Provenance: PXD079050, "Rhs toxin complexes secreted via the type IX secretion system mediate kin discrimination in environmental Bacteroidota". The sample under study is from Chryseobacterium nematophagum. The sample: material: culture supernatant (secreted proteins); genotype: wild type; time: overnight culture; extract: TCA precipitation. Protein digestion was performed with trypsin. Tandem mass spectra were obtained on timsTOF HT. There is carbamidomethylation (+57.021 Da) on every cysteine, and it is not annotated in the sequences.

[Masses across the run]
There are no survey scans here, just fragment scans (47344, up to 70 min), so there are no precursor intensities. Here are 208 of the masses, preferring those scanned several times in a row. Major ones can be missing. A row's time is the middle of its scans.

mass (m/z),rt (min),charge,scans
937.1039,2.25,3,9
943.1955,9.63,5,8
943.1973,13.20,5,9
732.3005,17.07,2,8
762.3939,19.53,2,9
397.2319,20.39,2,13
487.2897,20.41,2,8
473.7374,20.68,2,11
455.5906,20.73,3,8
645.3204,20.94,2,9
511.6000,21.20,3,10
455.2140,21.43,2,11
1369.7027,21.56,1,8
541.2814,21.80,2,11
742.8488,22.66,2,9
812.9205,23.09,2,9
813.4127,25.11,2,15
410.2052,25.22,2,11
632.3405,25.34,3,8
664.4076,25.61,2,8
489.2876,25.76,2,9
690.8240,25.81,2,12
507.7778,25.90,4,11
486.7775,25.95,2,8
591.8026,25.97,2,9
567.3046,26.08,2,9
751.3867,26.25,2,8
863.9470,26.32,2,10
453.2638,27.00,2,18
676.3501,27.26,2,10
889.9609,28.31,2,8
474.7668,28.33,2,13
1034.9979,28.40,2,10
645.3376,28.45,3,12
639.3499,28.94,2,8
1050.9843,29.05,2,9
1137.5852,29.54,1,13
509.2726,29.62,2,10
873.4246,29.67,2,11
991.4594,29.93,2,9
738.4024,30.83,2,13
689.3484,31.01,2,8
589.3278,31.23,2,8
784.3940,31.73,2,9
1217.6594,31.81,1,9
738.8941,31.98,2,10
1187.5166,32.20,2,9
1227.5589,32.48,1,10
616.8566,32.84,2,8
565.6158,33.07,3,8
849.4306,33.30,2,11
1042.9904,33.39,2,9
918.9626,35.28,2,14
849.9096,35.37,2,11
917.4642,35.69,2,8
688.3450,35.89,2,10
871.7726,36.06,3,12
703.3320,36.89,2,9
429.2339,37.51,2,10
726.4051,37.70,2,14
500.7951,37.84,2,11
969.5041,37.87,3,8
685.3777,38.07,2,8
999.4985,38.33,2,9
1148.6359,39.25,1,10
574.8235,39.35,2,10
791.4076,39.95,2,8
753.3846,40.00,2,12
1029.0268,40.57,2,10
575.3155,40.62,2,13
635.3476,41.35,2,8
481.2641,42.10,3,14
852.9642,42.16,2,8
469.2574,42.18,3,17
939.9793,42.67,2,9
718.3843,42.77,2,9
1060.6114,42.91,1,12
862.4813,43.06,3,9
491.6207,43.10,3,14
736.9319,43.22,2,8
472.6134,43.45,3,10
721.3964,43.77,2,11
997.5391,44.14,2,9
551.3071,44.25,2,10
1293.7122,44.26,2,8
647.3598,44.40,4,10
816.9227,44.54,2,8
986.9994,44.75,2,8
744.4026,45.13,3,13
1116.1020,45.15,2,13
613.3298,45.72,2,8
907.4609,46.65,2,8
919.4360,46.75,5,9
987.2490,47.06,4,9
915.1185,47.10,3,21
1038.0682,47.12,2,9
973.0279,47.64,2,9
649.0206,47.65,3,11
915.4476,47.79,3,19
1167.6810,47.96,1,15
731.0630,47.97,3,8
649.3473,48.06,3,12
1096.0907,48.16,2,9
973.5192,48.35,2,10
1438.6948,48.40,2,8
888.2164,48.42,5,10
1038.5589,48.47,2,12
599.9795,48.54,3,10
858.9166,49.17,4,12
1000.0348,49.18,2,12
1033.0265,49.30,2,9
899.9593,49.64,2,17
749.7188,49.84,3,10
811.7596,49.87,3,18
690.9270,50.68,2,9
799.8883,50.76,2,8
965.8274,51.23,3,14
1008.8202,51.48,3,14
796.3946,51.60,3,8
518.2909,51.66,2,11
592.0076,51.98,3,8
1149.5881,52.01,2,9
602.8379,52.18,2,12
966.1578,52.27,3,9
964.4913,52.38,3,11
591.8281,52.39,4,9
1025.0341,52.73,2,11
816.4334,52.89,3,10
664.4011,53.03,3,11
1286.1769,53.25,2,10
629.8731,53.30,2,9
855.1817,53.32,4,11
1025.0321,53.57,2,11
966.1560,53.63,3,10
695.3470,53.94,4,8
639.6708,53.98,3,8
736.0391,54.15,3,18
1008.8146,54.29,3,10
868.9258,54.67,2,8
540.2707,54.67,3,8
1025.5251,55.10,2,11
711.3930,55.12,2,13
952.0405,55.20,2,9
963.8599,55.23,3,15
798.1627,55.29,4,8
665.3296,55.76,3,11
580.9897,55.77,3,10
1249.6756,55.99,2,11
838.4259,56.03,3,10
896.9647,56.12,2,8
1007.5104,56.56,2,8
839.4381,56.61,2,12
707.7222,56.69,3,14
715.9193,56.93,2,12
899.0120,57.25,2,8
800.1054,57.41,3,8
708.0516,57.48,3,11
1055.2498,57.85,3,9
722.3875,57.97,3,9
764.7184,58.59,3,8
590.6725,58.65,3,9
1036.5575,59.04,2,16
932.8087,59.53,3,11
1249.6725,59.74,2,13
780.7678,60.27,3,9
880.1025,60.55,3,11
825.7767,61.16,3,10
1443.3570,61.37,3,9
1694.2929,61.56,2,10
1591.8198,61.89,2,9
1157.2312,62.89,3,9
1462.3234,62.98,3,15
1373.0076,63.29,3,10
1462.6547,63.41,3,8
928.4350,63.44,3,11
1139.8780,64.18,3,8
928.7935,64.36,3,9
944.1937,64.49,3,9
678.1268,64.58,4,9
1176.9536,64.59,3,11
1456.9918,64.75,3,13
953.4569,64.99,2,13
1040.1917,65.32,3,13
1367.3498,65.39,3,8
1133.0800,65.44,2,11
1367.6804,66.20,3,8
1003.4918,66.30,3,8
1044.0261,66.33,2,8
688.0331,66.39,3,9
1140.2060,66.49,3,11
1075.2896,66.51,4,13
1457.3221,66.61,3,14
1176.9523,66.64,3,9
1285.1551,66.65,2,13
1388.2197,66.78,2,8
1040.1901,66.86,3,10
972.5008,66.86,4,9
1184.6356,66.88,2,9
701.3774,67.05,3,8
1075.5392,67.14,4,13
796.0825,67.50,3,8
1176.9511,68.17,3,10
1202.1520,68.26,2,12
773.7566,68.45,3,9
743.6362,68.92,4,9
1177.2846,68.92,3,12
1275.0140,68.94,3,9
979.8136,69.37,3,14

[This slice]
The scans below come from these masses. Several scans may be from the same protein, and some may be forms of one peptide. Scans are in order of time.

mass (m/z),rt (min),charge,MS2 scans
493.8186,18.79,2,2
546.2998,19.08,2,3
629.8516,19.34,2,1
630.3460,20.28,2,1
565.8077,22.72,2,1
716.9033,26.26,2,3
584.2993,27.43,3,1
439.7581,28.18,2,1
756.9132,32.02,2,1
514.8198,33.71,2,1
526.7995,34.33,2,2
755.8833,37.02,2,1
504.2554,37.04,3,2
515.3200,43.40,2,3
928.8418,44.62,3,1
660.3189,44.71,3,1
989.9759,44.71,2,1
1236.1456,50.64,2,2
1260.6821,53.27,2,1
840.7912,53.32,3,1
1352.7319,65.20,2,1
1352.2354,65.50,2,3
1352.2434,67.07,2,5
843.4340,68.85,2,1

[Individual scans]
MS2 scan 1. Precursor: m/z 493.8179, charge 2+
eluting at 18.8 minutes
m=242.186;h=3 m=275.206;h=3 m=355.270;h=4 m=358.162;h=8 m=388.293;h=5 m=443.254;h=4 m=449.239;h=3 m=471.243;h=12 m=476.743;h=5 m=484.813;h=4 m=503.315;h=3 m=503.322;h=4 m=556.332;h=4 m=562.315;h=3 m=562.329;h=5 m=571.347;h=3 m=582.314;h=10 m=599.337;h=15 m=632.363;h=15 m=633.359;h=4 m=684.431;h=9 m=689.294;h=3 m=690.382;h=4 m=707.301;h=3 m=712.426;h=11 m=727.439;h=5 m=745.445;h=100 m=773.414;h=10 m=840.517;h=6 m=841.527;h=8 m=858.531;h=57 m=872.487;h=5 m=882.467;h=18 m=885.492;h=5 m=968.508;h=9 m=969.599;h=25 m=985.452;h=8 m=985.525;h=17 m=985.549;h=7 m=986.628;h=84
What it could be:
1. KIIEDIKK [0.99]
Labelled peaks:
m=242.186;h=3(b2) m=275.206;h=3(y2) m=355.270;h=4(b3) m=358.162;h=8(internal-IED) m=388.293;h=5(y3) m=443.254;h=4(unknown) m=449.239;h=3(unknown) m=471.243;h=12(internal-IIED) m=476.743;h=5(unknown) m=484.813;h=4(parent-H2O²⁺) m=503.315;h=3(unknown) m=503.322;h=4(y4) m=556.332;h=4(unknown) m=562.315;h=3(unknown) m=562.329;h=5(unknown) m=571.347;h=3(a5) m=582.314;h=10(b5-NH3) m=599.337;h=15(b5) m=632.363;h=15(y5) m=633.359;h=4(unknown) m=684.431;h=9(a6) m=689.294;h=3(unknown) m=690.382;h=4(unknown) m=707.301;h=3(unknown) m=712.426;h=11(b6) m=727.439;h=5(y6-H2O) m=745.445;h=100(y6) m=773.414;h=10(unknown) m=840.517;h=6(b7) m=841.527;h=8(unknown) m=858.531;h=57(y7) m=872.487;h=5(unknown) m=882.467;h=18(unknown) m=885.492;h=5(unknown) m=968.508;h=9(unknown) m=969.599;h=25(unknown) m=985.452;h=8(unknown) m=985.525;h=17(unknown) m=985.549;h=7(unknown) m=986.628;h=84(parent)

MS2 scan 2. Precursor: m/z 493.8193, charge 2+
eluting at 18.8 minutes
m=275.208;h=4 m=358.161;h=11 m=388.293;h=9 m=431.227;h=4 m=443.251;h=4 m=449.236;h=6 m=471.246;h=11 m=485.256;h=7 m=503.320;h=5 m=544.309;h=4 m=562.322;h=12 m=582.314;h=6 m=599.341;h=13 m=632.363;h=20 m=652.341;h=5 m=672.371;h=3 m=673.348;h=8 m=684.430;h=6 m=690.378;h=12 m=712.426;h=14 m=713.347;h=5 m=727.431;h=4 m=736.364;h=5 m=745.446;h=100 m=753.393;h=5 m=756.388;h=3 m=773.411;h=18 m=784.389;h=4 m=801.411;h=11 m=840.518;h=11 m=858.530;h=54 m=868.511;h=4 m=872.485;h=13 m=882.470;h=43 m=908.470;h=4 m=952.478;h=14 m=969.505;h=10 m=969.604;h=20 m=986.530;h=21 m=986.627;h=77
The same precursor as scan 1 and at about the same time. Recurring here: scan 1's b6, b7, y2, y3, y4, y5, y6 and y7.
What it could be:
1. KIIEDIKK [0.99]
Labelled peaks:
m=275.208;h=4(y2) m=358.161;h=11(internal-IED) m=388.293;h=9(y3) m=431.227;h=4(unknown) m=443.251;h=4(unknown) m=449.236;h=6(unknown) m=471.246;h=11(internal-IIED) m=485.256;h=7(unknown) m=503.320;h=5(y4) m=544.309;h=4(unknown) m=562.322;h=12(unknown) m=582.314;h=6(b5-NH3) m=599.341;h=13(b5) m=632.363;h=20(y5) m=652.341;h=5(unknown) m=672.371;h=3(unknown) m=673.348;h=8(unknown) m=684.430;h=6(a6) m=690.378;h=12(unknown) m=712.426;h=14(b6) m=713.347;h=5(unknown) m=727.431;h=4(y6-H2O) m=736.364;h=5(unknown) m=745.446;h=100(y6) m=753.393;h=5(unknown) m=756.388;h=3(unknown) m=773.411;h=18(unknown) m=784.389;h=4(unknown) m=801.411;h=11(unknown) m=840.518;h=11(b7) m=858.530;h=54(y7) m=868.511;h=4(unknown) m=872.485;h=13(unknown) m=882.470;h=43(unknown) m=908.470;h=4(unknown) m=952.478;h=14(unknown) m=969.505;h=10(unknown) m=969.604;h=20(unknown) m=986.530;h=21(unknown) m=986.627;h=77(parent)

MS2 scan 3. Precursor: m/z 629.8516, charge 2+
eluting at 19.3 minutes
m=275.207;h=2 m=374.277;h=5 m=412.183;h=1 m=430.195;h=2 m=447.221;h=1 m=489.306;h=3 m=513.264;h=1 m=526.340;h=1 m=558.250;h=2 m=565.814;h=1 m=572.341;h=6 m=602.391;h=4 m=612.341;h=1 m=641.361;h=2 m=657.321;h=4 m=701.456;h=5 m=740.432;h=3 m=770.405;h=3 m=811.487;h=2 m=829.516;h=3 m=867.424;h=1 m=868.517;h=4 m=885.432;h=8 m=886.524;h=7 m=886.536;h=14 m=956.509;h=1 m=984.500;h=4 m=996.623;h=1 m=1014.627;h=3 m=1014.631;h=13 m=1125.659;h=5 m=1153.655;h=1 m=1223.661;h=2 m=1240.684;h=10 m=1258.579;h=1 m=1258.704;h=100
What it could be:
1. DEKGQVLDVKK [0.99]
Labelled peaks:
m=275.207;h=2(y2) m=374.277;h=5(y3) m=412.183;h=1(b4-H2O) m=430.195;h=2(b4) m=447.221;h=1(unknown) m=489.306;h=3(y4) m=513.264;h=1(unknown) m=526.340;h=1(unknown) m=558.250;h=2(b5) m=565.814;h=1(unknown) m=572.341;h=6(y10²⁺) m=602.391;h=4(y5) m=612.341;h=1(unknown) m=641.361;h=2(unknown) m=657.321;h=4(b6) m=701.456;h=5(y6) m=740.432;h=3(unknown) m=770.405;h=3(b7) m=811.487;h=2(unknown) m=829.516;h=3(y7) m=867.424;h=1(b8-H2O) m=868.517;h=4(unknown) m=885.432;h=8(b8) m=886.524;h=7(unknown) m=886.536;h=14(y8) m=956.509;h=1(a9) m=984.500;h=4(b9) m=996.623;h=1(y9-H2O) m=1014.627;h=3(unknown) m=1014.631;h=13(y9) m=1125.659;h=5(y10-H2O) m=1153.655;h=1(unknown) m=1223.661;h=2(unknown) m=1240.684;h=10(unknown) m=1258.579;h=1(unknown) m=1258.704;h=100(parent)

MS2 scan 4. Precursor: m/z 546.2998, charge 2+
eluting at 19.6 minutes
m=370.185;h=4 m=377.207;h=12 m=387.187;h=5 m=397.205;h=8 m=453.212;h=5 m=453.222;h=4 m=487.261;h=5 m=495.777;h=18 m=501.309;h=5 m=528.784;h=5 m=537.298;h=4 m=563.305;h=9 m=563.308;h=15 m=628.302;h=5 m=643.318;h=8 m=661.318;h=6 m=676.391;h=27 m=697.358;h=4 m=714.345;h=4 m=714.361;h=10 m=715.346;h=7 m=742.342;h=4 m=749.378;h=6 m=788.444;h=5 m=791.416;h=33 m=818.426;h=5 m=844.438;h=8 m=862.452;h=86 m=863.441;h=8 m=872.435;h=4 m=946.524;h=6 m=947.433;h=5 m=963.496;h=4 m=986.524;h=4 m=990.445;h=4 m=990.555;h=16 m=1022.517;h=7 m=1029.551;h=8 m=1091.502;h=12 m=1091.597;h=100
What it could be:
1. TKADLSVTEK [0.99]
Labelled peaks:
m=370.185;h=4(unknown) m=377.207;h=12(y3) m=387.187;h=5(internal-ADLS) m=397.205;h=8(unknown) m=453.212;h=5(unknown) m=453.222;h=4(unknown) m=487.261;h=5(y9-NH3²⁺) m=495.777;h=18(y9²⁺) m=501.309;h=5(unknown) m=528.784;h=5(unknown) m=537.298;h=4(parent-H2O²⁺) m=563.305;h=9(y5) m=563.308;h=15(unknown) m=628.302;h=5(unknown) m=643.318;h=8(unknown) m=661.318;h=6(unknown) m=676.391;h=27(y6) m=697.358;h=4(unknown) m=714.345;h=4(unknown) m=714.361;h=10(unknown) m=715.346;h=7(unknown) m=742.342;h=4(unknown) m=749.378;h=6(unknown) m=788.444;h=5(unknown) m=791.416;h=33(y7) m=818.426;h=5(unknown) m=844.438;h=8(y8-H2O) m=862.452;h=86(y8) m=863.441;h=8(unknown) m=872.435;h=4(unknown) m=946.524;h=6(unknown) m=947.433;h=5(unknown) m=963.496;h=4(unknown) m=986.524;h=4(unknown) m=990.445;h=4(unknown) m=990.555;h=16(y9) m=1022.517;h=7(unknown) m=1029.551;h=8(unknown) m=1091.502;h=12(unknown) m=1091.597;h=100(parent)

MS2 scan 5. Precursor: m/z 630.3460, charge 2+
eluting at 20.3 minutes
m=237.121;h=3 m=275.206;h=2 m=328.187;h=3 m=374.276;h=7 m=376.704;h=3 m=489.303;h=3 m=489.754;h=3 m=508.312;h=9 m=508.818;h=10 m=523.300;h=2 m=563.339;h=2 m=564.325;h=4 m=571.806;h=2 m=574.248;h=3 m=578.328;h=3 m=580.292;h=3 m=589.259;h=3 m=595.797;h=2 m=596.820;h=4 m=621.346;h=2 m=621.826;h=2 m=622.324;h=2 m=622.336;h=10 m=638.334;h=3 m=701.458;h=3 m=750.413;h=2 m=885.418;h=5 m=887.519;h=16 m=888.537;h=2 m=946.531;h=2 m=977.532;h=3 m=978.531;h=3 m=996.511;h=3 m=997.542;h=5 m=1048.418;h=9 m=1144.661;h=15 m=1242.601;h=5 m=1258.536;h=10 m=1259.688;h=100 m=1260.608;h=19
Relative to scan 3, the neutral mass is about 0.99 Da heavier. The peaks in common include scan 3's y2, y3, y4 and y6. Shifted by that mass: scan 3's y8 to 887.519.
What it could be:
1. DEKGQ(deam)VLDVKK [0.98]
Labelled peaks:
m=237.121;h=3(unknown) m=275.206;h=2(y2) m=328.187;h=3(internal-VLD) m=374.276;h=7(y3) m=376.704;h=3(unknown) m=489.303;h=3(y4) m=489.754;h=3(unknown) m=508.312;h=9(y9²⁺) m=508.818;h=10(y9²⁺+i) m=523.300;h=2(unknown) m=563.339;h=2(unknown) m=564.325;h=4(y10-NH3²⁺) m=571.806;h=2(unknown) m=574.248;h=3(unknown) m=578.328;h=3(unknown) m=580.292;h=3(unknown) m=589.259;h=3(unknown) m=595.797;h=2(unknown) m=596.820;h=4(unknown) m=621.346;h=2(parent-H2O²⁺) m=621.826;h=2(parent-NH3²⁺) m=622.324;h=2(parent-NH3²⁺+i) m=622.336;h=10(unknown) m=638.334;h=3(unknown) m=701.458;h=3(y6) m=750.413;h=2(unknown) m=885.418;h=5(unknown) m=887.519;h=16(y8) m=888.537;h=2(unknown) m=946.531;h=2(unknown) m=977.532;h=3(unknown) m=978.531;h=3(unknown) m=996.511;h=3(unknown) m=997.542;h=5(unknown) m=1048.418;h=9(unknown) m=1144.661;h=15(y10) m=1242.601;h=5(unknown) m=1258.536;h=10(unknown) m=1259.688;h=100(parent) m=1260.608;h=19(unknown)

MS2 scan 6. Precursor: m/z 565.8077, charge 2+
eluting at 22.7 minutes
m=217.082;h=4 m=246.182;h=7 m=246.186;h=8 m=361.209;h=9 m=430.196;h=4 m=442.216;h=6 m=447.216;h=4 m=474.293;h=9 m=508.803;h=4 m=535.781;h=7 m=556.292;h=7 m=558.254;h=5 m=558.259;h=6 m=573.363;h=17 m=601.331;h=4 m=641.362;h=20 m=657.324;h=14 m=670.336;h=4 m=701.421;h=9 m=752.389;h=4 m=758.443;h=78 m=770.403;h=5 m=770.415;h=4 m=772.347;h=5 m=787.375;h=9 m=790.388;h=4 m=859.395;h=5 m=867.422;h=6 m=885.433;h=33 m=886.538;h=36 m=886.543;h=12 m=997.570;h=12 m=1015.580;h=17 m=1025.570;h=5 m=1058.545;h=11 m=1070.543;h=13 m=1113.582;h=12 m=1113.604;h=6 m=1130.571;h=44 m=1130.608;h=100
Compared with scan 3, the neutral mass is about 128.09 Da lighter. The peaks in common include scan 3's b4, b5, b6, b7 and b8. Shifted by that mass: that scan's y3 to 246.182 (y2 here), y4 to 361.209 (y3 here), y5 to 474.293 (y4 here), y6 to 573.363 (y5 here), y7 to 701.421 (y6 here).
What it could be:
1. DEKGQVLDVK [0.99]
Labelled peaks:
m=217.082;h=4(a2) m=246.182;h=7(y2) m=246.186;h=8(unknown) m=361.209;h=9(y3) m=430.196;h=4(b4) m=442.216;h=6(unknown) m=447.216;h=4(unknown) m=474.293;h=9(y4) m=508.803;h=4(unknown) m=535.781;h=7(unknown) m=556.292;h=7(unknown) m=558.254;h=5(b5) m=558.259;h=6(unknown) m=573.363;h=17(y5) m=601.331;h=4(unknown) m=641.362;h=20(unknown) m=657.324;h=14(b6) m=670.336;h=4(unknown) m=701.421;h=9(y6) m=752.389;h=4(b7-H2O) m=758.443;h=78(y7) m=770.403;h=5(b7) m=770.415;h=4(unknown) m=772.347;h=5(unknown) m=787.375;h=9(unknown) m=790.388;h=4(unknown) m=859.395;h=5(unknown) m=867.422;h=6(b8-H2O) m=885.433;h=33(b8) m=886.538;h=36(y8) m=886.543;h=12(unknown) m=997.570;h=12(y9-H2O) m=1015.580;h=17(y9) m=1025.570;h=5(unknown) m=1058.545;h=11(unknown) m=1070.543;h=13(unknown) m=1113.582;h=12(unknown) m=1113.604;h=6(unknown) m=1130.571;h=44(unknown) m=1130.608;h=100(parent)

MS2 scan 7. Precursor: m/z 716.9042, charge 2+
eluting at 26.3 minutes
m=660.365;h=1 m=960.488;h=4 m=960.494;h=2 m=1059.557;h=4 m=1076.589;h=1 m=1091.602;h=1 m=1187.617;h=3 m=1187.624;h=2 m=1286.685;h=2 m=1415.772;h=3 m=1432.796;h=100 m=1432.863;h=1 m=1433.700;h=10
What it could be:
1. ILDRYQGNVQVK [0.90]
Labelled peaks:
m=660.365;h=1(y11²⁺) m=960.488;h=4(b8) m=960.494;h=2(unknown) m=1059.557;h=4(b9) m=1076.589;h=1(unknown) m=1091.602;h=1(y9) m=1187.617;h=3(b10) m=1187.624;h=2(unknown) m=1286.685;h=2(b11) m=1415.772;h=3(unknown) m=1432.796;h=100(parent) m=1432.863;h=1(unknown) m=1433.700;h=10(unknown)

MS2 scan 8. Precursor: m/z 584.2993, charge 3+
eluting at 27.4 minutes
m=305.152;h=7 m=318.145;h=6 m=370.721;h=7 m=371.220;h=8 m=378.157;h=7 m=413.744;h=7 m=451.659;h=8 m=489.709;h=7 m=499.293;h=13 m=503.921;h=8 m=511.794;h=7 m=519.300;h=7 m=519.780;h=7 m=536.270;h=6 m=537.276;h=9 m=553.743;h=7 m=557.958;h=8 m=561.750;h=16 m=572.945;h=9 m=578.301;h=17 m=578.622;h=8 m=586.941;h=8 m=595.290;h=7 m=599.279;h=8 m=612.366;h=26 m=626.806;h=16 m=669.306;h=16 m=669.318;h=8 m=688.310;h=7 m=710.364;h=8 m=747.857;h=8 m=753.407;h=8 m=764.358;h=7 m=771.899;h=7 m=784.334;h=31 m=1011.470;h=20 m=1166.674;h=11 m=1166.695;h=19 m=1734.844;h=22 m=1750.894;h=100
What it could be:
1. DGNVLINNGLGDFKM(ox)K [0.35]
Labelled peaks:
m=305.152;h=7(unknown) m=318.145;h=6(unknown) m=370.721;h=7(unknown) m=371.220;h=8(unknown) m=378.157;h=7(unknown) m=413.744;h=7(unknown) m=451.659;h=8(unknown) m=489.709;h=7(unknown) m=499.293;h=13(unknown) m=503.921;h=8(unknown) m=511.794;h=7(unknown) m=519.300;h=7(unknown) m=519.780;h=7(unknown) m=536.270;h=6(unknown) m=537.276;h=9(unknown) m=553.743;h=7(unknown) m=557.958;h=8(unknown) m=561.750;h=16(unknown) m=572.945;h=9(unknown) m=578.301;h=17(parent-H2O³⁺) m=578.622;h=8(parent-NH3³⁺) m=586.941;h=8(unknown) m=595.290;h=7(unknown) m=599.279;h=8(unknown) m=612.366;h=26(unknown) m=626.806;h=16(unknown) m=669.306;h=16(unknown) m=669.318;h=8(unknown) m=688.310;h=7(unknown) m=710.364;h=8(unknown) m=747.857;h=8(unknown) m=753.407;h=8(unknown) m=764.358;h=7(unknown) m=771.899;h=7(unknown) m=784.334;h=31(unknown) m=1011.470;h=20(unknown) m=1166.674;h=11(unknown) m=1166.695;h=19(unknown) m=1734.844;h=22(unknown) m=1750.894;h=100(unknown)

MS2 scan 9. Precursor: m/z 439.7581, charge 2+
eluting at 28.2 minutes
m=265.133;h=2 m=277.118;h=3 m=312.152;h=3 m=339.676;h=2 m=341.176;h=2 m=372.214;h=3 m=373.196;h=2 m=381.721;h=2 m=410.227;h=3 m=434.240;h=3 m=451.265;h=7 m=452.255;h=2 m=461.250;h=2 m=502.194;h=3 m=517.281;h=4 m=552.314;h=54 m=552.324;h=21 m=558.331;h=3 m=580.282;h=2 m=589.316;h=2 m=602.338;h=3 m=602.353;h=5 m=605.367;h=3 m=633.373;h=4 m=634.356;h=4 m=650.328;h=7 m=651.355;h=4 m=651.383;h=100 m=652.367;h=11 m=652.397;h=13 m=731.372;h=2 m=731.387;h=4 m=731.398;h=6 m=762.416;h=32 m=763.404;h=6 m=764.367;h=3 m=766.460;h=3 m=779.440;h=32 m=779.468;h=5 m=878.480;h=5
What it could be:
1. VQVTYLR [0.99]
Labelled peaks:
m=265.133;h=2(unknown) m=277.118;h=3(unknown) m=312.152;h=3(unknown) m=339.676;h=2(unknown) m=341.176;h=2(unknown) m=372.214;h=3(unknown) m=373.196;h=2(unknown) m=381.721;h=2(unknown) m=410.227;h=3(unknown) m=434.240;h=3(y3-NH3) m=451.265;h=7(y3) m=452.255;h=2(unknown) m=461.250;h=2(unknown) m=502.194;h=3(unknown) m=517.281;h=4(unknown) m=552.314;h=54(y4) m=552.324;h=21(unknown) m=558.331;h=3(unknown) m=580.282;h=2(unknown) m=589.316;h=2(unknown) m=602.338;h=3(unknown) m=602.353;h=5(unknown) m=605.367;h=3(unknown) m=633.373;h=4(y5-H2O) m=634.356;h=4(y5-NH3) m=650.328;h=7(unknown) m=651.355;h=4(unknown) m=651.383;h=100(y5) m=652.367;h=11(unknown) m=652.397;h=13(unknown) m=731.372;h=2(unknown) m=731.387;h=4(unknown) m=731.398;h=6(unknown) m=762.416;h=32(y6-NH3) m=763.404;h=6(unknown) m=764.367;h=3(unknown) m=766.460;h=3(unknown) m=779.440;h=32(y6) m=779.468;h=5(unknown) m=878.480;h=5(unknown)

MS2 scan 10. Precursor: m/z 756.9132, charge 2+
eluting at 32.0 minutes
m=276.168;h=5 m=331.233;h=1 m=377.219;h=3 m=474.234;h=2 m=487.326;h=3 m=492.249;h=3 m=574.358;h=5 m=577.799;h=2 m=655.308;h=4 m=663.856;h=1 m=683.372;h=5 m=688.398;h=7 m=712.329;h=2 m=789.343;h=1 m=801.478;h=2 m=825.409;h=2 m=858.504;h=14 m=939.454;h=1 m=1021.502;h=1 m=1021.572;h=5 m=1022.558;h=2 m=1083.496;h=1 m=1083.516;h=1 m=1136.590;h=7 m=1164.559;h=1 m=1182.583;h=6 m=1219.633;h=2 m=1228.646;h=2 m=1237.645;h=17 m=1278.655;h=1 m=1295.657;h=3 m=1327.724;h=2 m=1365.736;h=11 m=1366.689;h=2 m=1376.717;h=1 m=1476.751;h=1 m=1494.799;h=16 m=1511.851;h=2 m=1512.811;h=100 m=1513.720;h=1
What it could be:
1. FKTDYGLNSGVIAK [0.99]
Labelled peaks:
m=276.168;h=5(b2) m=331.233;h=1(y3) m=377.219;h=3(b3) m=474.234;h=2(b4-H2O) m=487.326;h=3(y5) m=492.249;h=3(b4) m=574.358;h=5(y6) m=577.799;h=2(unknown) m=655.308;h=4(b5) m=663.856;h=1(unknown) m=683.372;h=5(y13²⁺) m=688.398;h=7(y7) m=712.329;h=2(b6) m=789.343;h=1(unknown) m=801.478;h=2(y8) m=825.409;h=2(b7) m=858.504;h=14(y9) m=939.454;h=1(b8) m=1021.502;h=1(unknown) m=1021.572;h=5(y10) m=1022.558;h=2(unknown) m=1083.496;h=1(unknown) m=1083.516;h=1(b10) m=1136.590;h=7(y11) m=1164.559;h=1(b11-H2O) m=1182.583;h=6(b11) m=1219.633;h=2(y12-H2O) m=1228.646;h=2(unknown) m=1237.645;h=17(y12) m=1278.655;h=1(b12-NH3) m=1295.657;h=3(b12) m=1327.724;h=2(unknown) m=1365.736;h=11(y13) m=1366.689;h=2(b13) m=1376.717;h=1(unknown) m=1476.751;h=1(unknown) m=1494.799;h=16(unknown) m=1511.851;h=2(unknown) m=1512.811;h=100(parent) m=1513.720;h=1(unknown)

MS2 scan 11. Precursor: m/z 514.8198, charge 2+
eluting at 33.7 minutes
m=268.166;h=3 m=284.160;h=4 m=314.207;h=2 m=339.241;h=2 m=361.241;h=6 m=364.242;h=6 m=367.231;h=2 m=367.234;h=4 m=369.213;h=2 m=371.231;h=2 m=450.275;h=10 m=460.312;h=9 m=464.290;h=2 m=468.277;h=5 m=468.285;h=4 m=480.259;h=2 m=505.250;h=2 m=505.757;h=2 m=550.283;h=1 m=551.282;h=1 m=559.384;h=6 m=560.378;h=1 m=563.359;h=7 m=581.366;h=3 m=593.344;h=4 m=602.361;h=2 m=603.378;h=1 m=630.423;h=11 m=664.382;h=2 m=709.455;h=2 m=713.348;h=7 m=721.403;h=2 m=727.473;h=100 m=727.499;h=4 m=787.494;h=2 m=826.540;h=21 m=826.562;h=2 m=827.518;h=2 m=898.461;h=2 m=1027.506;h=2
What it could be:
1. TTVPAVVTIK [0.99]
Labelled peaks:
m=268.166;h=3(internal-VPA) m=284.160;h=4(b3-H2O) m=314.207;h=2(internal-VTI) m=339.241;h=2(unknown) m=361.241;h=6(y3) m=364.242;h=6(y7²⁺) m=367.231;h=2(unknown) m=367.234;h=4(internal-VPAV) m=369.213;h=2(internal-TVPA) m=371.231;h=2(internal-AVVT) m=450.275;h=10(unknown) m=460.312;h=9(y4) m=464.290;h=2(y9²⁺) m=468.277;h=5(unknown) m=468.285;h=4(internal-PAVVT) m=480.259;h=2(unknown) m=505.250;h=2(unknown) m=505.757;h=2(unknown) m=550.283;h=1(unknown) m=551.282;h=1(unknown) m=559.384;h=6(y5) m=560.378;h=1(unknown) m=563.359;h=7(unknown) m=581.366;h=3(internal-PAVVTI) m=593.344;h=4(unknown) m=602.361;h=2(unknown) m=603.378;h=1(unknown) m=630.423;h=11(y6) m=664.382;h=2(unknown) m=709.455;h=2(y7-H2O) m=713.348;h=7(unknown) m=721.403;h=2(unknown) m=727.473;h=100(y7) m=727.499;h=4(unknown) m=787.494;h=2(unknown) m=826.540;h=21(y8) m=826.562;h=2(unknown) m=827.518;h=2(unknown) m=898.461;h=2(unknown) m=1027.506;h=2(unknown)

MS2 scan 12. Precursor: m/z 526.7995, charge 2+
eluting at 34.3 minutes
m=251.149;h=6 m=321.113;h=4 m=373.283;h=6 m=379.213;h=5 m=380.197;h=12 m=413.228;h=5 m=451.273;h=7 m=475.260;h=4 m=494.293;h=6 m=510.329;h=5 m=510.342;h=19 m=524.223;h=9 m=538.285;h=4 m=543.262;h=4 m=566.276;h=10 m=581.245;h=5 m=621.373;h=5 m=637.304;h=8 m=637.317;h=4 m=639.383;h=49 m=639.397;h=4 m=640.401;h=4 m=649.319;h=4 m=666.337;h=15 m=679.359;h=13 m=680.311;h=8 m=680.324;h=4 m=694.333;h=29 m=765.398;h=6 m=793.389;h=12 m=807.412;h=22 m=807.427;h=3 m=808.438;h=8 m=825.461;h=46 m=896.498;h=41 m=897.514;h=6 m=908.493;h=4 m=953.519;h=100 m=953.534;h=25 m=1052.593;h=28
What it could be:
1. VGAWEHLLK [0.99]
Labelled peaks:
m=251.149;h=6(internal-HL) m=321.113;h=4(unknown) m=373.283;h=6(y3) m=379.213;h=5(unknown) m=380.197;h=12(unknown) m=413.228;h=5(y6²⁺) m=451.273;h=7(unknown) m=475.260;h=4(unknown) m=494.293;h=6(unknown) m=510.329;h=5(unknown) m=510.342;h=19(y4) m=524.223;h=9(internal-AWEH) m=538.285;h=4(unknown) m=543.262;h=4(b5) m=566.276;h=10(unknown) m=581.245;h=5(unknown) m=621.373;h=5(y5-H2O) m=637.304;h=8(unknown) m=637.317;h=4(unknown) m=639.383;h=49(y5) m=639.397;h=4(unknown) m=640.401;h=4(unknown) m=649.319;h=4(unknown) m=666.337;h=15(unknown) m=679.359;h=13(unknown) m=680.311;h=8(b6) m=680.324;h=4(unknown) m=694.333;h=29(unknown) m=765.398;h=6(a7) m=793.389;h=12(b7) m=807.412;h=22(unknown) m=807.427;h=3(unknown) m=808.438;h=8(y6-NH3) m=825.461;h=46(y6) m=896.498;h=41(y7) m=897.514;h=6(unknown) m=908.493;h=4(unknown) m=953.519;h=100(y8) m=953.534;h=25(unknown) m=1052.593;h=28(parent)

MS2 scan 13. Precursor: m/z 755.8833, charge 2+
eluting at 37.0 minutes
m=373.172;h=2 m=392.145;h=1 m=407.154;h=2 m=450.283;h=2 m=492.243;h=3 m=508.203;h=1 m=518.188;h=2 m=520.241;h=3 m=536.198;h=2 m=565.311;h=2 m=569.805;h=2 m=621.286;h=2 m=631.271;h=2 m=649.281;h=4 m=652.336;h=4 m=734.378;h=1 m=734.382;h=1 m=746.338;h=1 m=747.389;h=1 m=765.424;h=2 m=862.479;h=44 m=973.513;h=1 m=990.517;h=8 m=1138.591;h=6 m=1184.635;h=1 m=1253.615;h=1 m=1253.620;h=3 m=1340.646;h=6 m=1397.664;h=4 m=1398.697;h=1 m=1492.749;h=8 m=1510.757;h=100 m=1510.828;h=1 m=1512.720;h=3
What it could be:
1. IGSDFEPLSDRFK [0.99]
Labelled peaks:
m=373.172;h=2(b4) m=392.145;h=1(internal-DFE) m=407.154;h=2(internal-GSDF) m=450.283;h=2(y3) m=492.243;h=3(a5) m=508.203;h=1(unknown) m=518.188;h=2(unknown) m=520.241;h=3(b5) m=536.198;h=2(unknown) m=565.311;h=2(y4) m=569.805;h=2(y9²⁺) m=621.286;h=2(a6) m=631.271;h=2(b6-H2O) m=649.281;h=4(b6) m=652.336;h=4(y5) m=734.378;h=1(unknown) m=734.382;h=1(unknown) m=746.338;h=1(b7) m=747.389;h=1(unknown) m=765.424;h=2(y6) m=862.479;h=44(y7) m=973.513;h=1(y8-H2O) m=990.517;h=8(unknown) m=1138.591;h=6(y9) m=1184.635;h=1(unknown) m=1253.615;h=1(y10) m=1253.620;h=3(unknown) m=1340.646;h=6(y11) m=1397.664;h=4(y12) m=1398.697;h=1(unknown) m=1492.749;h=8(unknown) m=1510.757;h=100(parent) m=1510.828;h=1(unknown) m=1512.720;h=3(unknown)

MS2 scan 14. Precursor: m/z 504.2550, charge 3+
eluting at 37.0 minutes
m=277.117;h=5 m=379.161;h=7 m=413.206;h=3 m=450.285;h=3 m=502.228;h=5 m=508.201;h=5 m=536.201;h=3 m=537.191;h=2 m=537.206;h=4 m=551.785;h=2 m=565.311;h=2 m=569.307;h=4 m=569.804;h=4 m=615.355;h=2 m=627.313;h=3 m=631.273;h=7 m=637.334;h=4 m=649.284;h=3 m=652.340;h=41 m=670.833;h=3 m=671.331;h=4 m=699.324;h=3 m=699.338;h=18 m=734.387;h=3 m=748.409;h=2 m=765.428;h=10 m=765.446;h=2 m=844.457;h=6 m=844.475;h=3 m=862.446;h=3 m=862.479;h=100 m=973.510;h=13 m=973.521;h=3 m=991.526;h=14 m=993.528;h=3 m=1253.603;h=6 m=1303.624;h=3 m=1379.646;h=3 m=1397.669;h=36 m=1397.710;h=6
The same neutral mass as scan 13, in a different charge state and at about the same time. The peaks in common include scan 13's y3, y4, y5, y6, y7, y9²⁺, y10 and y12.
What it could be:
1. IGSDFEPLSDRFK [0.99]
Labelled peaks:
m=277.117;h=5(internal-FE) m=379.161;h=7(unknown) m=413.206;h=3(internal-PLSD) m=450.285;h=3(y3) m=502.228;h=5(b5-H2O) m=508.201;h=5(unknown) m=536.201;h=3(unknown) m=537.191;h=2(unknown) m=537.206;h=4(unknown) m=551.785;h=2(unknown) m=565.311;h=2(y4) m=569.307;h=4(internal-PLSDR) m=569.804;h=4(y9²⁺) m=615.355;h=2(unknown) m=627.313;h=3(y10²⁺) m=631.273;h=7(b6-H2O) m=637.334;h=4(unknown) m=649.284;h=3(b6) m=652.340;h=41(y5) m=670.833;h=3(y11²⁺) m=671.331;h=4(y11²⁺+i) m=699.324;h=3(unknown) m=699.338;h=18(y12²⁺) m=734.387;h=3(unknown) m=748.409;h=2(y6-NH3) m=765.428;h=10(y6) m=765.446;h=2(unknown) m=844.457;h=6(unknown) m=844.475;h=3(y7-H2O) m=862.446;h=3(unknown) m=862.479;h=100(y7) m=973.510;h=13(y8-H2O) m=973.521;h=3(unknown) m=991.526;h=14(y8) m=993.528;h=3(unknown) m=1253.603;h=6(y10) m=1303.624;h=3(unknown) m=1379.646;h=3(y12-H2O) m=1397.669;h=36(y12) m=1397.710;h=6(unknown)

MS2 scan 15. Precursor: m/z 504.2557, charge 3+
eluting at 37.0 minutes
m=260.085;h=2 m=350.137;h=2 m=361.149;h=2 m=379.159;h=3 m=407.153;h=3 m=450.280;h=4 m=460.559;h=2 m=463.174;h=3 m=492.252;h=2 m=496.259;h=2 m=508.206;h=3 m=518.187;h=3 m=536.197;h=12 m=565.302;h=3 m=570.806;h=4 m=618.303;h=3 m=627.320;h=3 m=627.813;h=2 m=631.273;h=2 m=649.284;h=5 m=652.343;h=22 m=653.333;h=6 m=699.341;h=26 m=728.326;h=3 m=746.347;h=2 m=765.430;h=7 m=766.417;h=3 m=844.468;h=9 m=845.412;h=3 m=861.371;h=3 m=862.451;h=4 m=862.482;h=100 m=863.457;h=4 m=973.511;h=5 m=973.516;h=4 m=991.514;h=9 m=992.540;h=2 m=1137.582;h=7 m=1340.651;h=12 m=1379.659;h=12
The same precursor as scan 14 and at about the same time. Recurring here: that scan's y3, y4, y5, y6, y7, y8, y10²⁺ and y12²⁺.
What it could be:
1. IGSDFEPLSDRFK [0.99]
Labelled peaks:
m=260.085;h=2(unknown) m=350.137;h=2(internal-SDF) m=361.149;h=2(unknown) m=379.159;h=3(unknown) m=407.153;h=3(unknown) m=450.280;h=4(y3) m=460.559;h=2(unknown) m=463.174;h=3(unknown) m=492.252;h=2(unknown) m=496.259;h=2(y8²⁺) m=508.206;h=3(unknown) m=518.187;h=3(unknown) m=536.197;h=12(unknown) m=565.302;h=3(y4) m=570.806;h=4(unknown) m=618.303;h=3(y10-H2O²⁺) m=627.320;h=3(y10²⁺) m=627.813;h=2(unknown) m=631.273;h=2(b6-H2O) m=649.284;h=5(b6) m=652.343;h=22(y5) m=653.333;h=6(unknown) m=699.341;h=26(y12²⁺) m=728.326;h=3(b7-H2O) m=746.347;h=2(b7) m=765.430;h=7(y6) m=766.417;h=3(unknown) m=844.468;h=9(y7-H2O) m=845.412;h=3(unknown) m=861.371;h=3(unknown) m=862.451;h=4(unknown) m=862.482;h=100(y7) m=863.457;h=4(unknown) m=973.511;h=5(y8-H2O) m=973.516;h=4(unknown) m=991.514;h=9(y8) m=992.540;h=2(unknown) m=1137.582;h=7(unknown) m=1340.651;h=12(y11) m=1379.659;h=12(y12-H2O)

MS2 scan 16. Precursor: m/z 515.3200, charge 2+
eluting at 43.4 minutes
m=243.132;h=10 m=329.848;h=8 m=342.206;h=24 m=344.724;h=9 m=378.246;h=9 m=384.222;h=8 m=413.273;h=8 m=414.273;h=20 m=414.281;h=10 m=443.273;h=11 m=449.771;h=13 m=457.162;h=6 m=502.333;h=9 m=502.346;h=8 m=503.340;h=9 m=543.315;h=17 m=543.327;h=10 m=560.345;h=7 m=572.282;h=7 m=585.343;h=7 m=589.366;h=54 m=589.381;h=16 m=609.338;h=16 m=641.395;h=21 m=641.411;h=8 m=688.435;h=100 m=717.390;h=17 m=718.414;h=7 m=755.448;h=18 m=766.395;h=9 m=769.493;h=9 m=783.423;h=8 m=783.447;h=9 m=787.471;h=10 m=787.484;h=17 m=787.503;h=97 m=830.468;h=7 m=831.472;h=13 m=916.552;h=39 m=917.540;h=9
What it could be:
1. LEVVLSNKK [0.99]
Labelled peaks:
m=243.132;h=10(b2) m=329.848;h=8(unknown) m=342.206;h=24(b3) m=344.724;h=9(y6²⁺) m=378.246;h=9(unknown) m=384.222;h=8(unknown) m=413.273;h=8(unknown) m=414.273;h=20(unknown) m=414.281;h=10(unknown) m=443.273;h=11(unknown) m=449.771;h=13(y8-H2O²⁺) m=457.162;h=6(unknown) m=502.333;h=9(unknown) m=502.346;h=8(unknown) m=503.340;h=9(unknown) m=543.315;h=17(unknown) m=543.327;h=10(unknown) m=560.345;h=7(unknown) m=572.282;h=7(unknown) m=585.343;h=7(unknown) m=589.366;h=54(y5) m=589.381;h=16(unknown) m=609.338;h=16(unknown) m=641.395;h=21(b6) m=641.411;h=8(unknown) m=688.435;h=100(y6) m=717.390;h=17(unknown) m=718.414;h=7(unknown) m=755.448;h=18(unknown) m=766.395;h=9(unknown) m=769.493;h=9(y7-H2O) m=783.423;h=8(unknown) m=783.447;h=9(unknown) m=787.471;h=10(unknown) m=787.484;h=17(unknown) m=787.503;h=97(y7) m=830.468;h=7(unknown) m=831.472;h=13(unknown) m=916.552;h=39(y8) m=917.540;h=9(unknown)

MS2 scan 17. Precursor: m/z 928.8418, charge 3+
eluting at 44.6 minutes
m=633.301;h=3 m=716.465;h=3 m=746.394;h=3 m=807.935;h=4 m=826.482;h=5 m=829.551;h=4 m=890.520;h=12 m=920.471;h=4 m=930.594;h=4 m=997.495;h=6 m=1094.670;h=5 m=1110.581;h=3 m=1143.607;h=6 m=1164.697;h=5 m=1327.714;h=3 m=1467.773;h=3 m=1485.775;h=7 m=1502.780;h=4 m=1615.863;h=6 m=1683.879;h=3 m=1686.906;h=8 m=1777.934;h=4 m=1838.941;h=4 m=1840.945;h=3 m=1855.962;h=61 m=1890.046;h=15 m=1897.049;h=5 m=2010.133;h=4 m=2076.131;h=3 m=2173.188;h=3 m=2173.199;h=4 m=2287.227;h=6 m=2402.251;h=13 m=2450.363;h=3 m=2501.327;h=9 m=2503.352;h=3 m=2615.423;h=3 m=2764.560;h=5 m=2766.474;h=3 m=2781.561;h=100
What it could be:
1. IGIVDNYIVIEINGKPVNSQKDVEK [0.90]
Labelled peaks:
m=633.301;h=3(unknown) m=716.465;h=3(unknown) m=746.394;h=3(y6) m=807.935;h=4(unknown) m=826.482;h=5(unknown) m=829.551;h=4(unknown) m=890.520;h=12(unknown) m=920.471;h=4(unknown) m=930.594;h=4(unknown) m=997.495;h=6(unknown) m=1094.670;h=5(unknown) m=1110.581;h=3(unknown) m=1143.607;h=6(y10) m=1164.697;h=5(unknown) m=1327.714;h=3(y24-NH3²⁺) m=1467.773;h=3(unknown) m=1485.775;h=7(unknown) m=1502.780;h=4(unknown) m=1615.863;h=6(unknown) m=1683.879;h=3(unknown) m=1686.906;h=8(unknown) m=1777.934;h=4(unknown) m=1838.941;h=4(unknown) m=1840.945;h=3(unknown) m=1855.962;h=61(unknown) m=1890.046;h=15(unknown) m=1897.049;h=5(y17) m=2010.133;h=4(y18) m=2076.131;h=3(unknown) m=2173.188;h=3(y19) m=2173.199;h=4(unknown) m=2287.227;h=6(y20) m=2402.251;h=13(y21) m=2450.363;h=3(unknown) m=2501.327;h=9(y22) m=2503.352;h=3(unknown) m=2615.423;h=3(unknown) m=2764.560;h=5(unknown) m=2766.474;h=3(unknown) m=2781.561;h=100(unknown)

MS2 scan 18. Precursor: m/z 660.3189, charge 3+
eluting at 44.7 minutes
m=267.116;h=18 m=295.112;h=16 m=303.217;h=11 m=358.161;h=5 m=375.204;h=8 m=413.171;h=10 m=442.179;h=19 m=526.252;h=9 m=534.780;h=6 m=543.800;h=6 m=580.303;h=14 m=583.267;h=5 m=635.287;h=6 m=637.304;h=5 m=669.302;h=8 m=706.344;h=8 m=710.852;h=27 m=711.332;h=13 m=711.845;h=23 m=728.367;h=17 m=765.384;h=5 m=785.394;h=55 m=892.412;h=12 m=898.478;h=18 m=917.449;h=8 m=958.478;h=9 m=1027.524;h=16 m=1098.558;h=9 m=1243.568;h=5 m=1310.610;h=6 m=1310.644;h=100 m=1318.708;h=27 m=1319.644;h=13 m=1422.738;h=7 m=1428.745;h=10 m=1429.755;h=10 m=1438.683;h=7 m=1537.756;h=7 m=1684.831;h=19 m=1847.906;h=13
What it could be:
1. MYFVQPDAEIGFYDKR [0.99]
Labelled peaks:
m=267.116;h=18(a2) m=295.112;h=16(b2) m=303.217;h=11(y2) m=358.161;h=5(unknown) m=375.204;h=8(internal-FVQ) m=413.171;h=10(unknown) m=442.179;h=19(b3) m=526.252;h=9(internal-PDAEI) m=534.780;h=6(unknown) m=543.800;h=6(unknown) m=580.303;h=14(unknown) m=583.267;h=5(unknown) m=635.287;h=6(unknown) m=637.304;h=5(unknown) m=669.302;h=8(b5) m=706.344;h=8(unknown) m=710.852;h=27(y12-H2O²⁺) m=711.332;h=13(y5-NH3) m=711.845;h=23(unknown) m=728.367;h=17(y5) m=765.384;h=5(unknown) m=785.394;h=55(y6) m=892.412;h=12(unknown) m=898.478;h=18(y7) m=917.449;h=8(unknown) m=958.478;h=9(unknown) m=1027.524;h=16(y8) m=1098.558;h=9(y9) m=1243.568;h=5(unknown) m=1310.610;h=6(unknown) m=1310.644;h=100(y11) m=1318.708;h=27(unknown) m=1319.644;h=13(unknown) m=1422.738;h=7(unknown) m=1428.745;h=10(unknown) m=1429.755;h=10(unknown) m=1438.683;h=7(y12) m=1537.756;h=7(y13) m=1684.831;h=19(y14) m=1847.906;h=13(y15)

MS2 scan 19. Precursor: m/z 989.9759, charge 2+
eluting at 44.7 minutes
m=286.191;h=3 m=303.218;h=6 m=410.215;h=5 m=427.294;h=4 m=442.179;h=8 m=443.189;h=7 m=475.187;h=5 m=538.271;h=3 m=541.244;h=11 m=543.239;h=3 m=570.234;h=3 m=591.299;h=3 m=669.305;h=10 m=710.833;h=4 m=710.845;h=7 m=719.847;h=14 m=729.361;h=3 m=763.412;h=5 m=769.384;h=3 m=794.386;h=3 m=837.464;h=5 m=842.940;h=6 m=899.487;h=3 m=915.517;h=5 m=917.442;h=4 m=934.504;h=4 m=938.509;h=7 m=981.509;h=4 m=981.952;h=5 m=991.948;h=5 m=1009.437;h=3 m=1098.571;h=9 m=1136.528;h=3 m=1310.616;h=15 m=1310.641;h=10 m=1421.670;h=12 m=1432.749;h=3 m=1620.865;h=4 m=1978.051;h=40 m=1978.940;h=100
The same neutral mass as scan 18, in a different charge state and at about the same time. Shared peaks include scan 18's b3, b5, y2, y9 and y11.
What it could be:
1. MYFVQPDAEIGFYDKR [0.90]
Labelled peaks:
m=286.191;h=3(y2-NH3) m=303.218;h=6(y2) m=410.215;h=5(unknown) m=427.294;h=4(unknown) m=442.179;h=8(b3) m=443.189;h=7(unknown) m=475.187;h=5(unknown) m=538.271;h=3(unknown) m=541.244;h=11(b4) m=543.239;h=3(unknown) m=570.234;h=3(unknown) m=591.299;h=3(unknown) m=669.305;h=10(b5) m=710.833;h=4(unknown) m=710.845;h=7(y12-H2O²⁺) m=719.847;h=14(y12²⁺) m=729.361;h=3(unknown) m=763.412;h=5(unknown) m=769.384;h=3(y13²⁺) m=794.386;h=3(unknown) m=837.464;h=5(unknown) m=842.940;h=6(unknown) m=899.487;h=3(unknown) m=915.517;h=5(unknown) m=917.442;h=4(unknown) m=934.504;h=4(unknown) m=938.509;h=7(unknown) m=981.509;h=4(unknown) m=981.952;h=5(unknown) m=991.948;h=5(unknown) m=1009.437;h=3(unknown) m=1098.571;h=9(y9) m=1136.528;h=3(unknown) m=1310.616;h=15(unknown) m=1310.641;h=10(y11) m=1421.670;h=12(y12-NH3) m=1432.749;h=3(unknown) m=1620.865;h=4(unknown) m=1978.051;h=40(unknown) m=1978.940;h=100(parent)

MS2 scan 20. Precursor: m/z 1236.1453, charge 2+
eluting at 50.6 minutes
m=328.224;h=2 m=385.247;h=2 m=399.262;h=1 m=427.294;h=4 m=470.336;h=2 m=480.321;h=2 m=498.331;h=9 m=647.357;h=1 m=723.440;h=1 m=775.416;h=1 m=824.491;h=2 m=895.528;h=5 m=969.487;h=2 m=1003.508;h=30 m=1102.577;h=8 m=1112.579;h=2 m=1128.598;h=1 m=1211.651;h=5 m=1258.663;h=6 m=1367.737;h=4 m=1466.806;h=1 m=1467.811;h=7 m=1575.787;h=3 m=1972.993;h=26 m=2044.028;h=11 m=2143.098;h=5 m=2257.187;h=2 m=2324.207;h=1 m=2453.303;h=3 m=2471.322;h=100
What it could be: unassigned
Seems to contain ions of: TLIVAPQTAGCVGVVPMQCLQVK/2 at m/z 1235.14, with b3 328.224, b4 427.294, b5 498.331, y5 647.357, b7 723.440, y6 775.416, b8 824.491, b9 895.528, y8 1003.508, y9 1102.577, b11 1112.579, b12 1211.651, y11 1258.663, b14 1367.737, b15 1466.806

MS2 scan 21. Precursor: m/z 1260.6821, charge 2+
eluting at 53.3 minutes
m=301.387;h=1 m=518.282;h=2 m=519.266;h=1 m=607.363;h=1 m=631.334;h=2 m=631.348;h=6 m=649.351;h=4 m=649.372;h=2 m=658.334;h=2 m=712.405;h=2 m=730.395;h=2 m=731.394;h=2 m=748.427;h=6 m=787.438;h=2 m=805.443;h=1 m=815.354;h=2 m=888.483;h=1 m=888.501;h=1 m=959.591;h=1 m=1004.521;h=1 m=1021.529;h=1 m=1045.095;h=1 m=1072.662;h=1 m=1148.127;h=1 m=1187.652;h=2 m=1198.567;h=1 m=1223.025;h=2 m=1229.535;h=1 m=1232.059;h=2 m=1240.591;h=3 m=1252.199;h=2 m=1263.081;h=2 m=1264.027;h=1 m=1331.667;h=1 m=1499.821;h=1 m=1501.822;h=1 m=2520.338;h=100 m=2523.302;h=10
What it could be:
1. SYIATLVGTDPNTDISLLKIEEK [0.90]
Labelled peaks:
m=301.387;h=1(unknown) m=518.282;h=2(y4) m=519.266;h=1(unknown) m=607.363;h=1(unknown) m=631.334;h=2(unknown) m=631.348;h=6(b6-H2O) m=649.351;h=4(b6) m=649.372;h=2(unknown) m=658.334;h=2(unknown) m=712.405;h=2(unknown) m=730.395;h=2(unknown) m=731.394;h=2(unknown) m=748.427;h=6(b7) m=787.438;h=2(b8-H2O) m=805.443;h=1(b8) m=815.354;h=2(unknown) m=888.483;h=1(b9-H2O) m=888.501;h=1(unknown) m=959.591;h=1(y8) m=1004.521;h=1(unknown) m=1021.529;h=1(b10) m=1045.095;h=1(unknown) m=1072.662;h=1(y9) m=1148.127;h=1(unknown) m=1187.652;h=2(unknown) m=1198.567;h=1(unknown) m=1223.025;h=2(unknown) m=1229.535;h=1(unknown) m=1232.059;h=2(unknown) m=1240.591;h=3(unknown) m=1252.199;h=2(unknown) m=1263.081;h=2(unknown) m=1264.027;h=1(unknown) m=1331.667;h=1(unknown) m=1499.821;h=1(y13) m=1501.822;h=1(unknown) m=2520.338;h=100(parent) m=2523.302;h=10(unknown)

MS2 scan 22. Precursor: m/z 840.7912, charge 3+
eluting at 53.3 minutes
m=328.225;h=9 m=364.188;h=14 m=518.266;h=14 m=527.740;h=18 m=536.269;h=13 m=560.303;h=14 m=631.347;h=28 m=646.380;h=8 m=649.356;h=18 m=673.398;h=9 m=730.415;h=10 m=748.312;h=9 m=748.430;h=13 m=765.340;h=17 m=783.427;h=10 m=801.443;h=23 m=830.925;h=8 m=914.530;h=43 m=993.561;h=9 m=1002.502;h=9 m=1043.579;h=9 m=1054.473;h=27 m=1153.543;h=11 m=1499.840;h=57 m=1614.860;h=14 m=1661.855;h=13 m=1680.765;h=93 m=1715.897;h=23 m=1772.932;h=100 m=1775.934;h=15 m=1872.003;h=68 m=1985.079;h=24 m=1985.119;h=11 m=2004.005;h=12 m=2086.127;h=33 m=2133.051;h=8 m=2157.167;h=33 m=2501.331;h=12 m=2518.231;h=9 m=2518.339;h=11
The same neutral mass as scan 21, at another charge and at about the same time. The peaks in common include that scan's b6, b7 and y13.
What it could be:
1. SYIATLVGTDPNTDISLLKIEEK [0.90]
Labelled peaks:
m=328.225;h=9(unknown) m=364.188;h=14(b3) m=518.266;h=14(b5-H2O) m=527.740;h=18(unknown) m=536.269;h=13(b5) m=560.303;h=14(unknown) m=631.347;h=28(b6-H2O) m=646.380;h=8(y5) m=649.356;h=18(b6) m=673.398;h=9(unknown) m=730.415;h=10(b7-H2O) m=748.312;h=9(unknown) m=748.430;h=13(b7) m=765.340;h=17(unknown) m=783.427;h=10(unknown) m=801.443;h=23(unknown) m=830.925;h=8(unknown) m=914.530;h=43(unknown) m=993.561;h=9(unknown) m=1002.502;h=9(unknown) m=1043.579;h=9(y19²⁺) m=1054.473;h=27(unknown) m=1153.543;h=11(unknown) m=1499.840;h=57(y13) m=1614.860;h=14(y14) m=1661.855;h=13(unknown) m=1680.765;h=93(unknown) m=1715.897;h=23(y15) m=1772.932;h=100(y16) m=1775.934;h=15(unknown) m=1872.003;h=68(y17) m=1985.079;h=24(y18) m=1985.119;h=11(unknown) m=2004.005;h=12(unknown) m=2086.127;h=33(y19) m=2133.051;h=8(unknown) m=2157.167;h=33(y20) m=2501.331;h=12(unknown) m=2518.231;h=9(unknown) m=2518.339;h=11(unknown)

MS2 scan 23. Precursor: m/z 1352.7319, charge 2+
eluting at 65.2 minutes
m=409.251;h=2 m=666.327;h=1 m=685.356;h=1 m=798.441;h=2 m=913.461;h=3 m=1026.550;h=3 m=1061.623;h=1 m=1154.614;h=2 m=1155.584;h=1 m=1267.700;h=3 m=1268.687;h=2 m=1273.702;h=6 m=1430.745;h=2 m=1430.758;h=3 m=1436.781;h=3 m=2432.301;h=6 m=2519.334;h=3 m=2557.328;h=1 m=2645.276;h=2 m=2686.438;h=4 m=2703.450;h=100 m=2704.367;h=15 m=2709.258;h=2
What it could be:
1. LASPSTQLDIQIYPN(deam)PVTEILYVK selected as M+1 [0.90]
Labelled peaks:
m=409.251;h=2(y3) m=666.327;h=1(unknown) m=685.356;h=1(b7) m=798.441;h=2(b8) m=913.461;h=3(b9) m=1026.550;h=3(b10) m=1061.623;h=1(y9) m=1154.614;h=2(b11) m=1155.584;h=1(unknown) m=1267.700;h=3(b12) m=1268.687;h=2(unknown) m=1273.702;h=6(y11) m=1430.745;h=2(unknown) m=1430.758;h=3(b13) m=1436.781;h=3(y12) m=2432.301;h=6(y21) m=2519.334;h=3(y22) m=2557.328;h=1(b23) m=2645.276;h=2(unknown) m=2686.438;h=4(unknown) m=2703.450;h=100(parent) m=2704.367;h=15(unknown) m=2709.258;h=2(unknown)

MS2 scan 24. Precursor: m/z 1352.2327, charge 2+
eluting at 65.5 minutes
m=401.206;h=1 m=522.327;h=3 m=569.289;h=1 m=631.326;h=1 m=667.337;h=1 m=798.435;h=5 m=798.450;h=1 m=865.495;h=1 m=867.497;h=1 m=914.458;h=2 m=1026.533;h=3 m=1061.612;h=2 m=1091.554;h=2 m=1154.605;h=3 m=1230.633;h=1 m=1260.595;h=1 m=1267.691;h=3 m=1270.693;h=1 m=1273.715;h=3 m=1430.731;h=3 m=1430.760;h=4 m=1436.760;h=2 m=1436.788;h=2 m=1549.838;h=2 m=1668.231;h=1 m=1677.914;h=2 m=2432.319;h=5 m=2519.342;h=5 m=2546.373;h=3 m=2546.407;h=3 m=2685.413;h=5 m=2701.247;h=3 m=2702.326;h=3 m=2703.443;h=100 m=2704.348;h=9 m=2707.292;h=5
What it could be:
1. LASPSTQLDIQIYPN(deam)PVTEILYVK [0.85]
Labelled peaks:
m=401.206;h=1(unknown) m=522.327;h=3(y4) m=569.289;h=1(unknown) m=631.326;h=1(unknown) m=667.337;h=1(b7-H2O) m=798.435;h=5(b8) m=798.450;h=1(unknown) m=865.495;h=1(y7) m=867.497;h=1(unknown) m=914.458;h=2(unknown) m=1026.533;h=3(b10) m=1061.612;h=2(y9) m=1091.554;h=2(unknown) m=1154.605;h=3(b11) m=1230.633;h=1(unknown) m=1260.595;h=1(unknown) m=1267.691;h=3(b12) m=1270.693;h=1(unknown) m=1273.715;h=3(y11) m=1430.731;h=3(unknown) m=1430.760;h=4(b13) m=1436.760;h=2(y12) m=1436.788;h=2(unknown) m=1549.838;h=2(y13) m=1668.231;h=1(unknown) m=1677.914;h=2(y14) m=2432.319;h=5(y21) m=2519.342;h=5(y22) m=2546.373;h=3(unknown) m=2546.407;h=3(unknown) m=2685.413;h=5(unknown) m=2701.247;h=3(unknown) m=2702.326;h=3(unknown) m=2703.443;h=100(parent) m=2704.348;h=9(unknown) m=2707.292;h=5(unknown)

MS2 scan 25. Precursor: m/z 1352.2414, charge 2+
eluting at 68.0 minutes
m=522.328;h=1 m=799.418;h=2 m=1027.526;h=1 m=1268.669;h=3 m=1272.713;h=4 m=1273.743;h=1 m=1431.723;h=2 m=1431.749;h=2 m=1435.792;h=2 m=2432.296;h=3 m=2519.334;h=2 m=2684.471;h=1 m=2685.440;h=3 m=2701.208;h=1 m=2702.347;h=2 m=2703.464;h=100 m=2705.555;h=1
Same precursor as scan 24, but 3 min later. A modification may sit on another residue here, which would move the fragments between the two sites. Shared peaks include that scan's y4, y21 and y22.
What it could be:
1. LASPSTQ(deam)LDIQIYPNPVTEILYVK [0.80]
Labelled peaks:
m=522.328;h=1(y4) m=799.418;h=2(b8) m=1027.526;h=1(b10) m=1268.669;h=3(b12) m=1272.713;h=4(y11) m=1273.743;h=1(unknown) m=1431.723;h=2(unknown) m=1431.749;h=2(b13) m=1435.792;h=2(y12) m=2432.296;h=3(y21) m=2519.334;h=2(y22) m=2684.471;h=1(unknown) m=2685.440;h=3(unknown) m=2701.208;h=1(unknown) m=2702.347;h=2(unknown) m=2703.464;h=100(parent) m=2705.555;h=1(unknown)

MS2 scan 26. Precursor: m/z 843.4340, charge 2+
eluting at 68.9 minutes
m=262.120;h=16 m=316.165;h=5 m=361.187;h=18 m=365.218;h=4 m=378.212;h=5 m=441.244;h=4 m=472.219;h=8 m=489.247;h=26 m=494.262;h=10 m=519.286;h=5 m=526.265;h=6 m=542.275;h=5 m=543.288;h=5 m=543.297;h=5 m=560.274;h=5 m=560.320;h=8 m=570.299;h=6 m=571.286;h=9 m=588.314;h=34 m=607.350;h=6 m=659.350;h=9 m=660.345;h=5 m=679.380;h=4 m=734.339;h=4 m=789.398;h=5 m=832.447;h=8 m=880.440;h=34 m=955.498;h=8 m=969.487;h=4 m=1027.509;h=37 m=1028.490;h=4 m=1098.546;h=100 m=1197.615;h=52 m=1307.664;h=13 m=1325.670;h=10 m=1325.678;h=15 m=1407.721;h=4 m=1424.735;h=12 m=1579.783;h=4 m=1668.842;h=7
What it could be:
1. FNVQVAFSDALEFAK [0.99]
Labelled peaks:
m=262.120;h=16(b2) m=316.165;h=5(unknown) m=361.187;h=18(b3) m=365.218;h=4(y3) m=378.212;h=5(unknown) m=441.244;h=4(internal-NVQV) m=472.219;h=8(b4-NH3) m=489.247;h=26(b4) m=494.262;h=10(y4) m=519.286;h=5(unknown) m=526.265;h=6(unknown) m=542.275;h=5(unknown) m=543.288;h=5(unknown) m=543.297;h=5(unknown) m=560.274;h=5(unknown) m=560.320;h=8(a5) m=570.299;h=6(b5-H2O) m=571.286;h=9(b5-NH3) m=588.314;h=34(b5) m=607.350;h=6(y5) m=659.350;h=9(b6) m=660.345;h=5(unknown) m=679.380;h=4(unknown) m=734.339;h=4(unknown) m=789.398;h=5(b7-NH3) m=832.447;h=8(unknown) m=880.440;h=34(y8) m=955.498;h=8(unknown) m=969.487;h=4(unknown) m=1027.509;h=37(y9) m=1028.490;h=4(unknown) m=1098.546;h=100(y10) m=1197.615;h=52(y11) m=1307.664;h=13(y12-H2O) m=1325.670;h=10(y12) m=1325.678;h=15(unknown) m=1407.721;h=4(y13-NH3) m=1424.735;h=12(y13) m=1579.783;h=4(unknown) m=1668.842;h=7(unknown)

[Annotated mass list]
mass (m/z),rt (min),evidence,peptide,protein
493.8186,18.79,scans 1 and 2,KIIEDIKK,PDZ domain-containing protein (A0A3M7LEG4)
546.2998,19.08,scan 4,TKADLSVTEK,PDZ domain-containing protein (A0A3M7LEG4)
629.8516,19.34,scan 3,DEKGQVLDVKK,T9SS C-terminal target domain-containing protein (A0A3M7LG42)
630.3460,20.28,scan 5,DEKGQ(deam)VLDVKK,T9SS C-terminal target domain-containing protein (A0A3M7LG42)
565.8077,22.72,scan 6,DEKGQVLDVK,T9SS C-terminal target domain-containing protein (A0A3M7LG42)
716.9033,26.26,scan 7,ILDRYQGNVQVK,PDZ domain-containing protein (A0A3M7LEG4)
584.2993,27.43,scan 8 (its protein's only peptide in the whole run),DGNVLINNGLGDFKM(ox)K (only a guess),"Cytochrome-c peroxidase (A0A3M7TI00), if the peptide is right (rests on one peptide)"
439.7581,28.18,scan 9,VQVTYLR,PDZ domain-containing protein (A0A3M7LEG4)
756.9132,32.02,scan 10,FKTDYGLNSGVIAK,PDZ domain-containing protein (A0A3M7LEG4)
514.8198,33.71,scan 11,TTVPAVVTIK,PDZ domain-containing protein (A0A3M7LEG4)
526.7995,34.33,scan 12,VGAWEHLLK,Nitrilase family protein (A0A3M7LEY3)
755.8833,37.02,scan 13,IGSDFEPLSDRFK,PDZ domain-containing protein (A0A3M7LEG4)
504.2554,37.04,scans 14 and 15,IGSDFEPLSDRFK,PDZ domain-containing protein (A0A3M7LEG4)
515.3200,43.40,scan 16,LEVVLSNKK,PDZ domain-containing protein (A0A3M7LEG4)
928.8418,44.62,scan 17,IGIVDNYIVIEINGKPVNSQKDVEK,PDZ domain-containing protein (A0A3M7LEG4)
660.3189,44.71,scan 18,MYFVQPDAEIGFYDKR,Nitrilase family protein (A0A3M7LEY3)
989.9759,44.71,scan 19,MYFVQPDAEIGFYDKR,Nitrilase family protein (A0A3M7LEY3)
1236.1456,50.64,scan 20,unassigned,-
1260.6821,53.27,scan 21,SYIATLVGTDPNTDISLLKIEEK,PDZ domain-containing protein (A0A3M7LEG4)
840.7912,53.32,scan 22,SYIATLVGTDPNTDISLLKIEEK,PDZ domain-containing protein (A0A3M7LEG4)
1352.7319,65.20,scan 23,LASPSTQLDIQIYPN(deam)PVTEILYVK selected as M+1,T9SS C-terminal target domain-containing protein (A0A3M7LG42)
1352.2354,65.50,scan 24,LASPSTQLDIQIYPN(deam)PVTEILYVK,T9SS C-terminal target domain-containing protein (A0A3M7LG42)
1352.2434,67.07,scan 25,LASPSTQ(deam)LDIQIYPNPVTEILYVK (uncertain),"T9SS C-terminal target domain-containing protein (A0A3M7LG42), if the peptide is right"
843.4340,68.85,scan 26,FNVQVAFSDALEFAK,SusF/SusE family outer membrane protein (A0A3M7LAJ1)

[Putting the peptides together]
- Scans 1, 2, 4, 7, 9, 10, 11, 13, 14, 15, 16, 17, 21 and 22: 10 peptides of PDZ domain-containing protein (D1632_03765, A0A3M7LEG4). These scans cover residues 67-76, 147-178, 289-296, 384-390, 412-446 and 457-493 of its 509 residues.
- Scans 3, 5, 6, 23 and 24: 3 peptides of T9SS C-terminal target domain-containing protein (D1632_03715, A0A3M7LG42). These scans cover residues 216-239 and 287-297 of its 301 residues. Scan 25 may belong here too.
- Scans 12, 18 and 19: 2 peptides of Nitrilase family protein (D1632_01385, A0A3M7LEY3). These scans cover residues 89-104 and 166-174 of its 250 residues.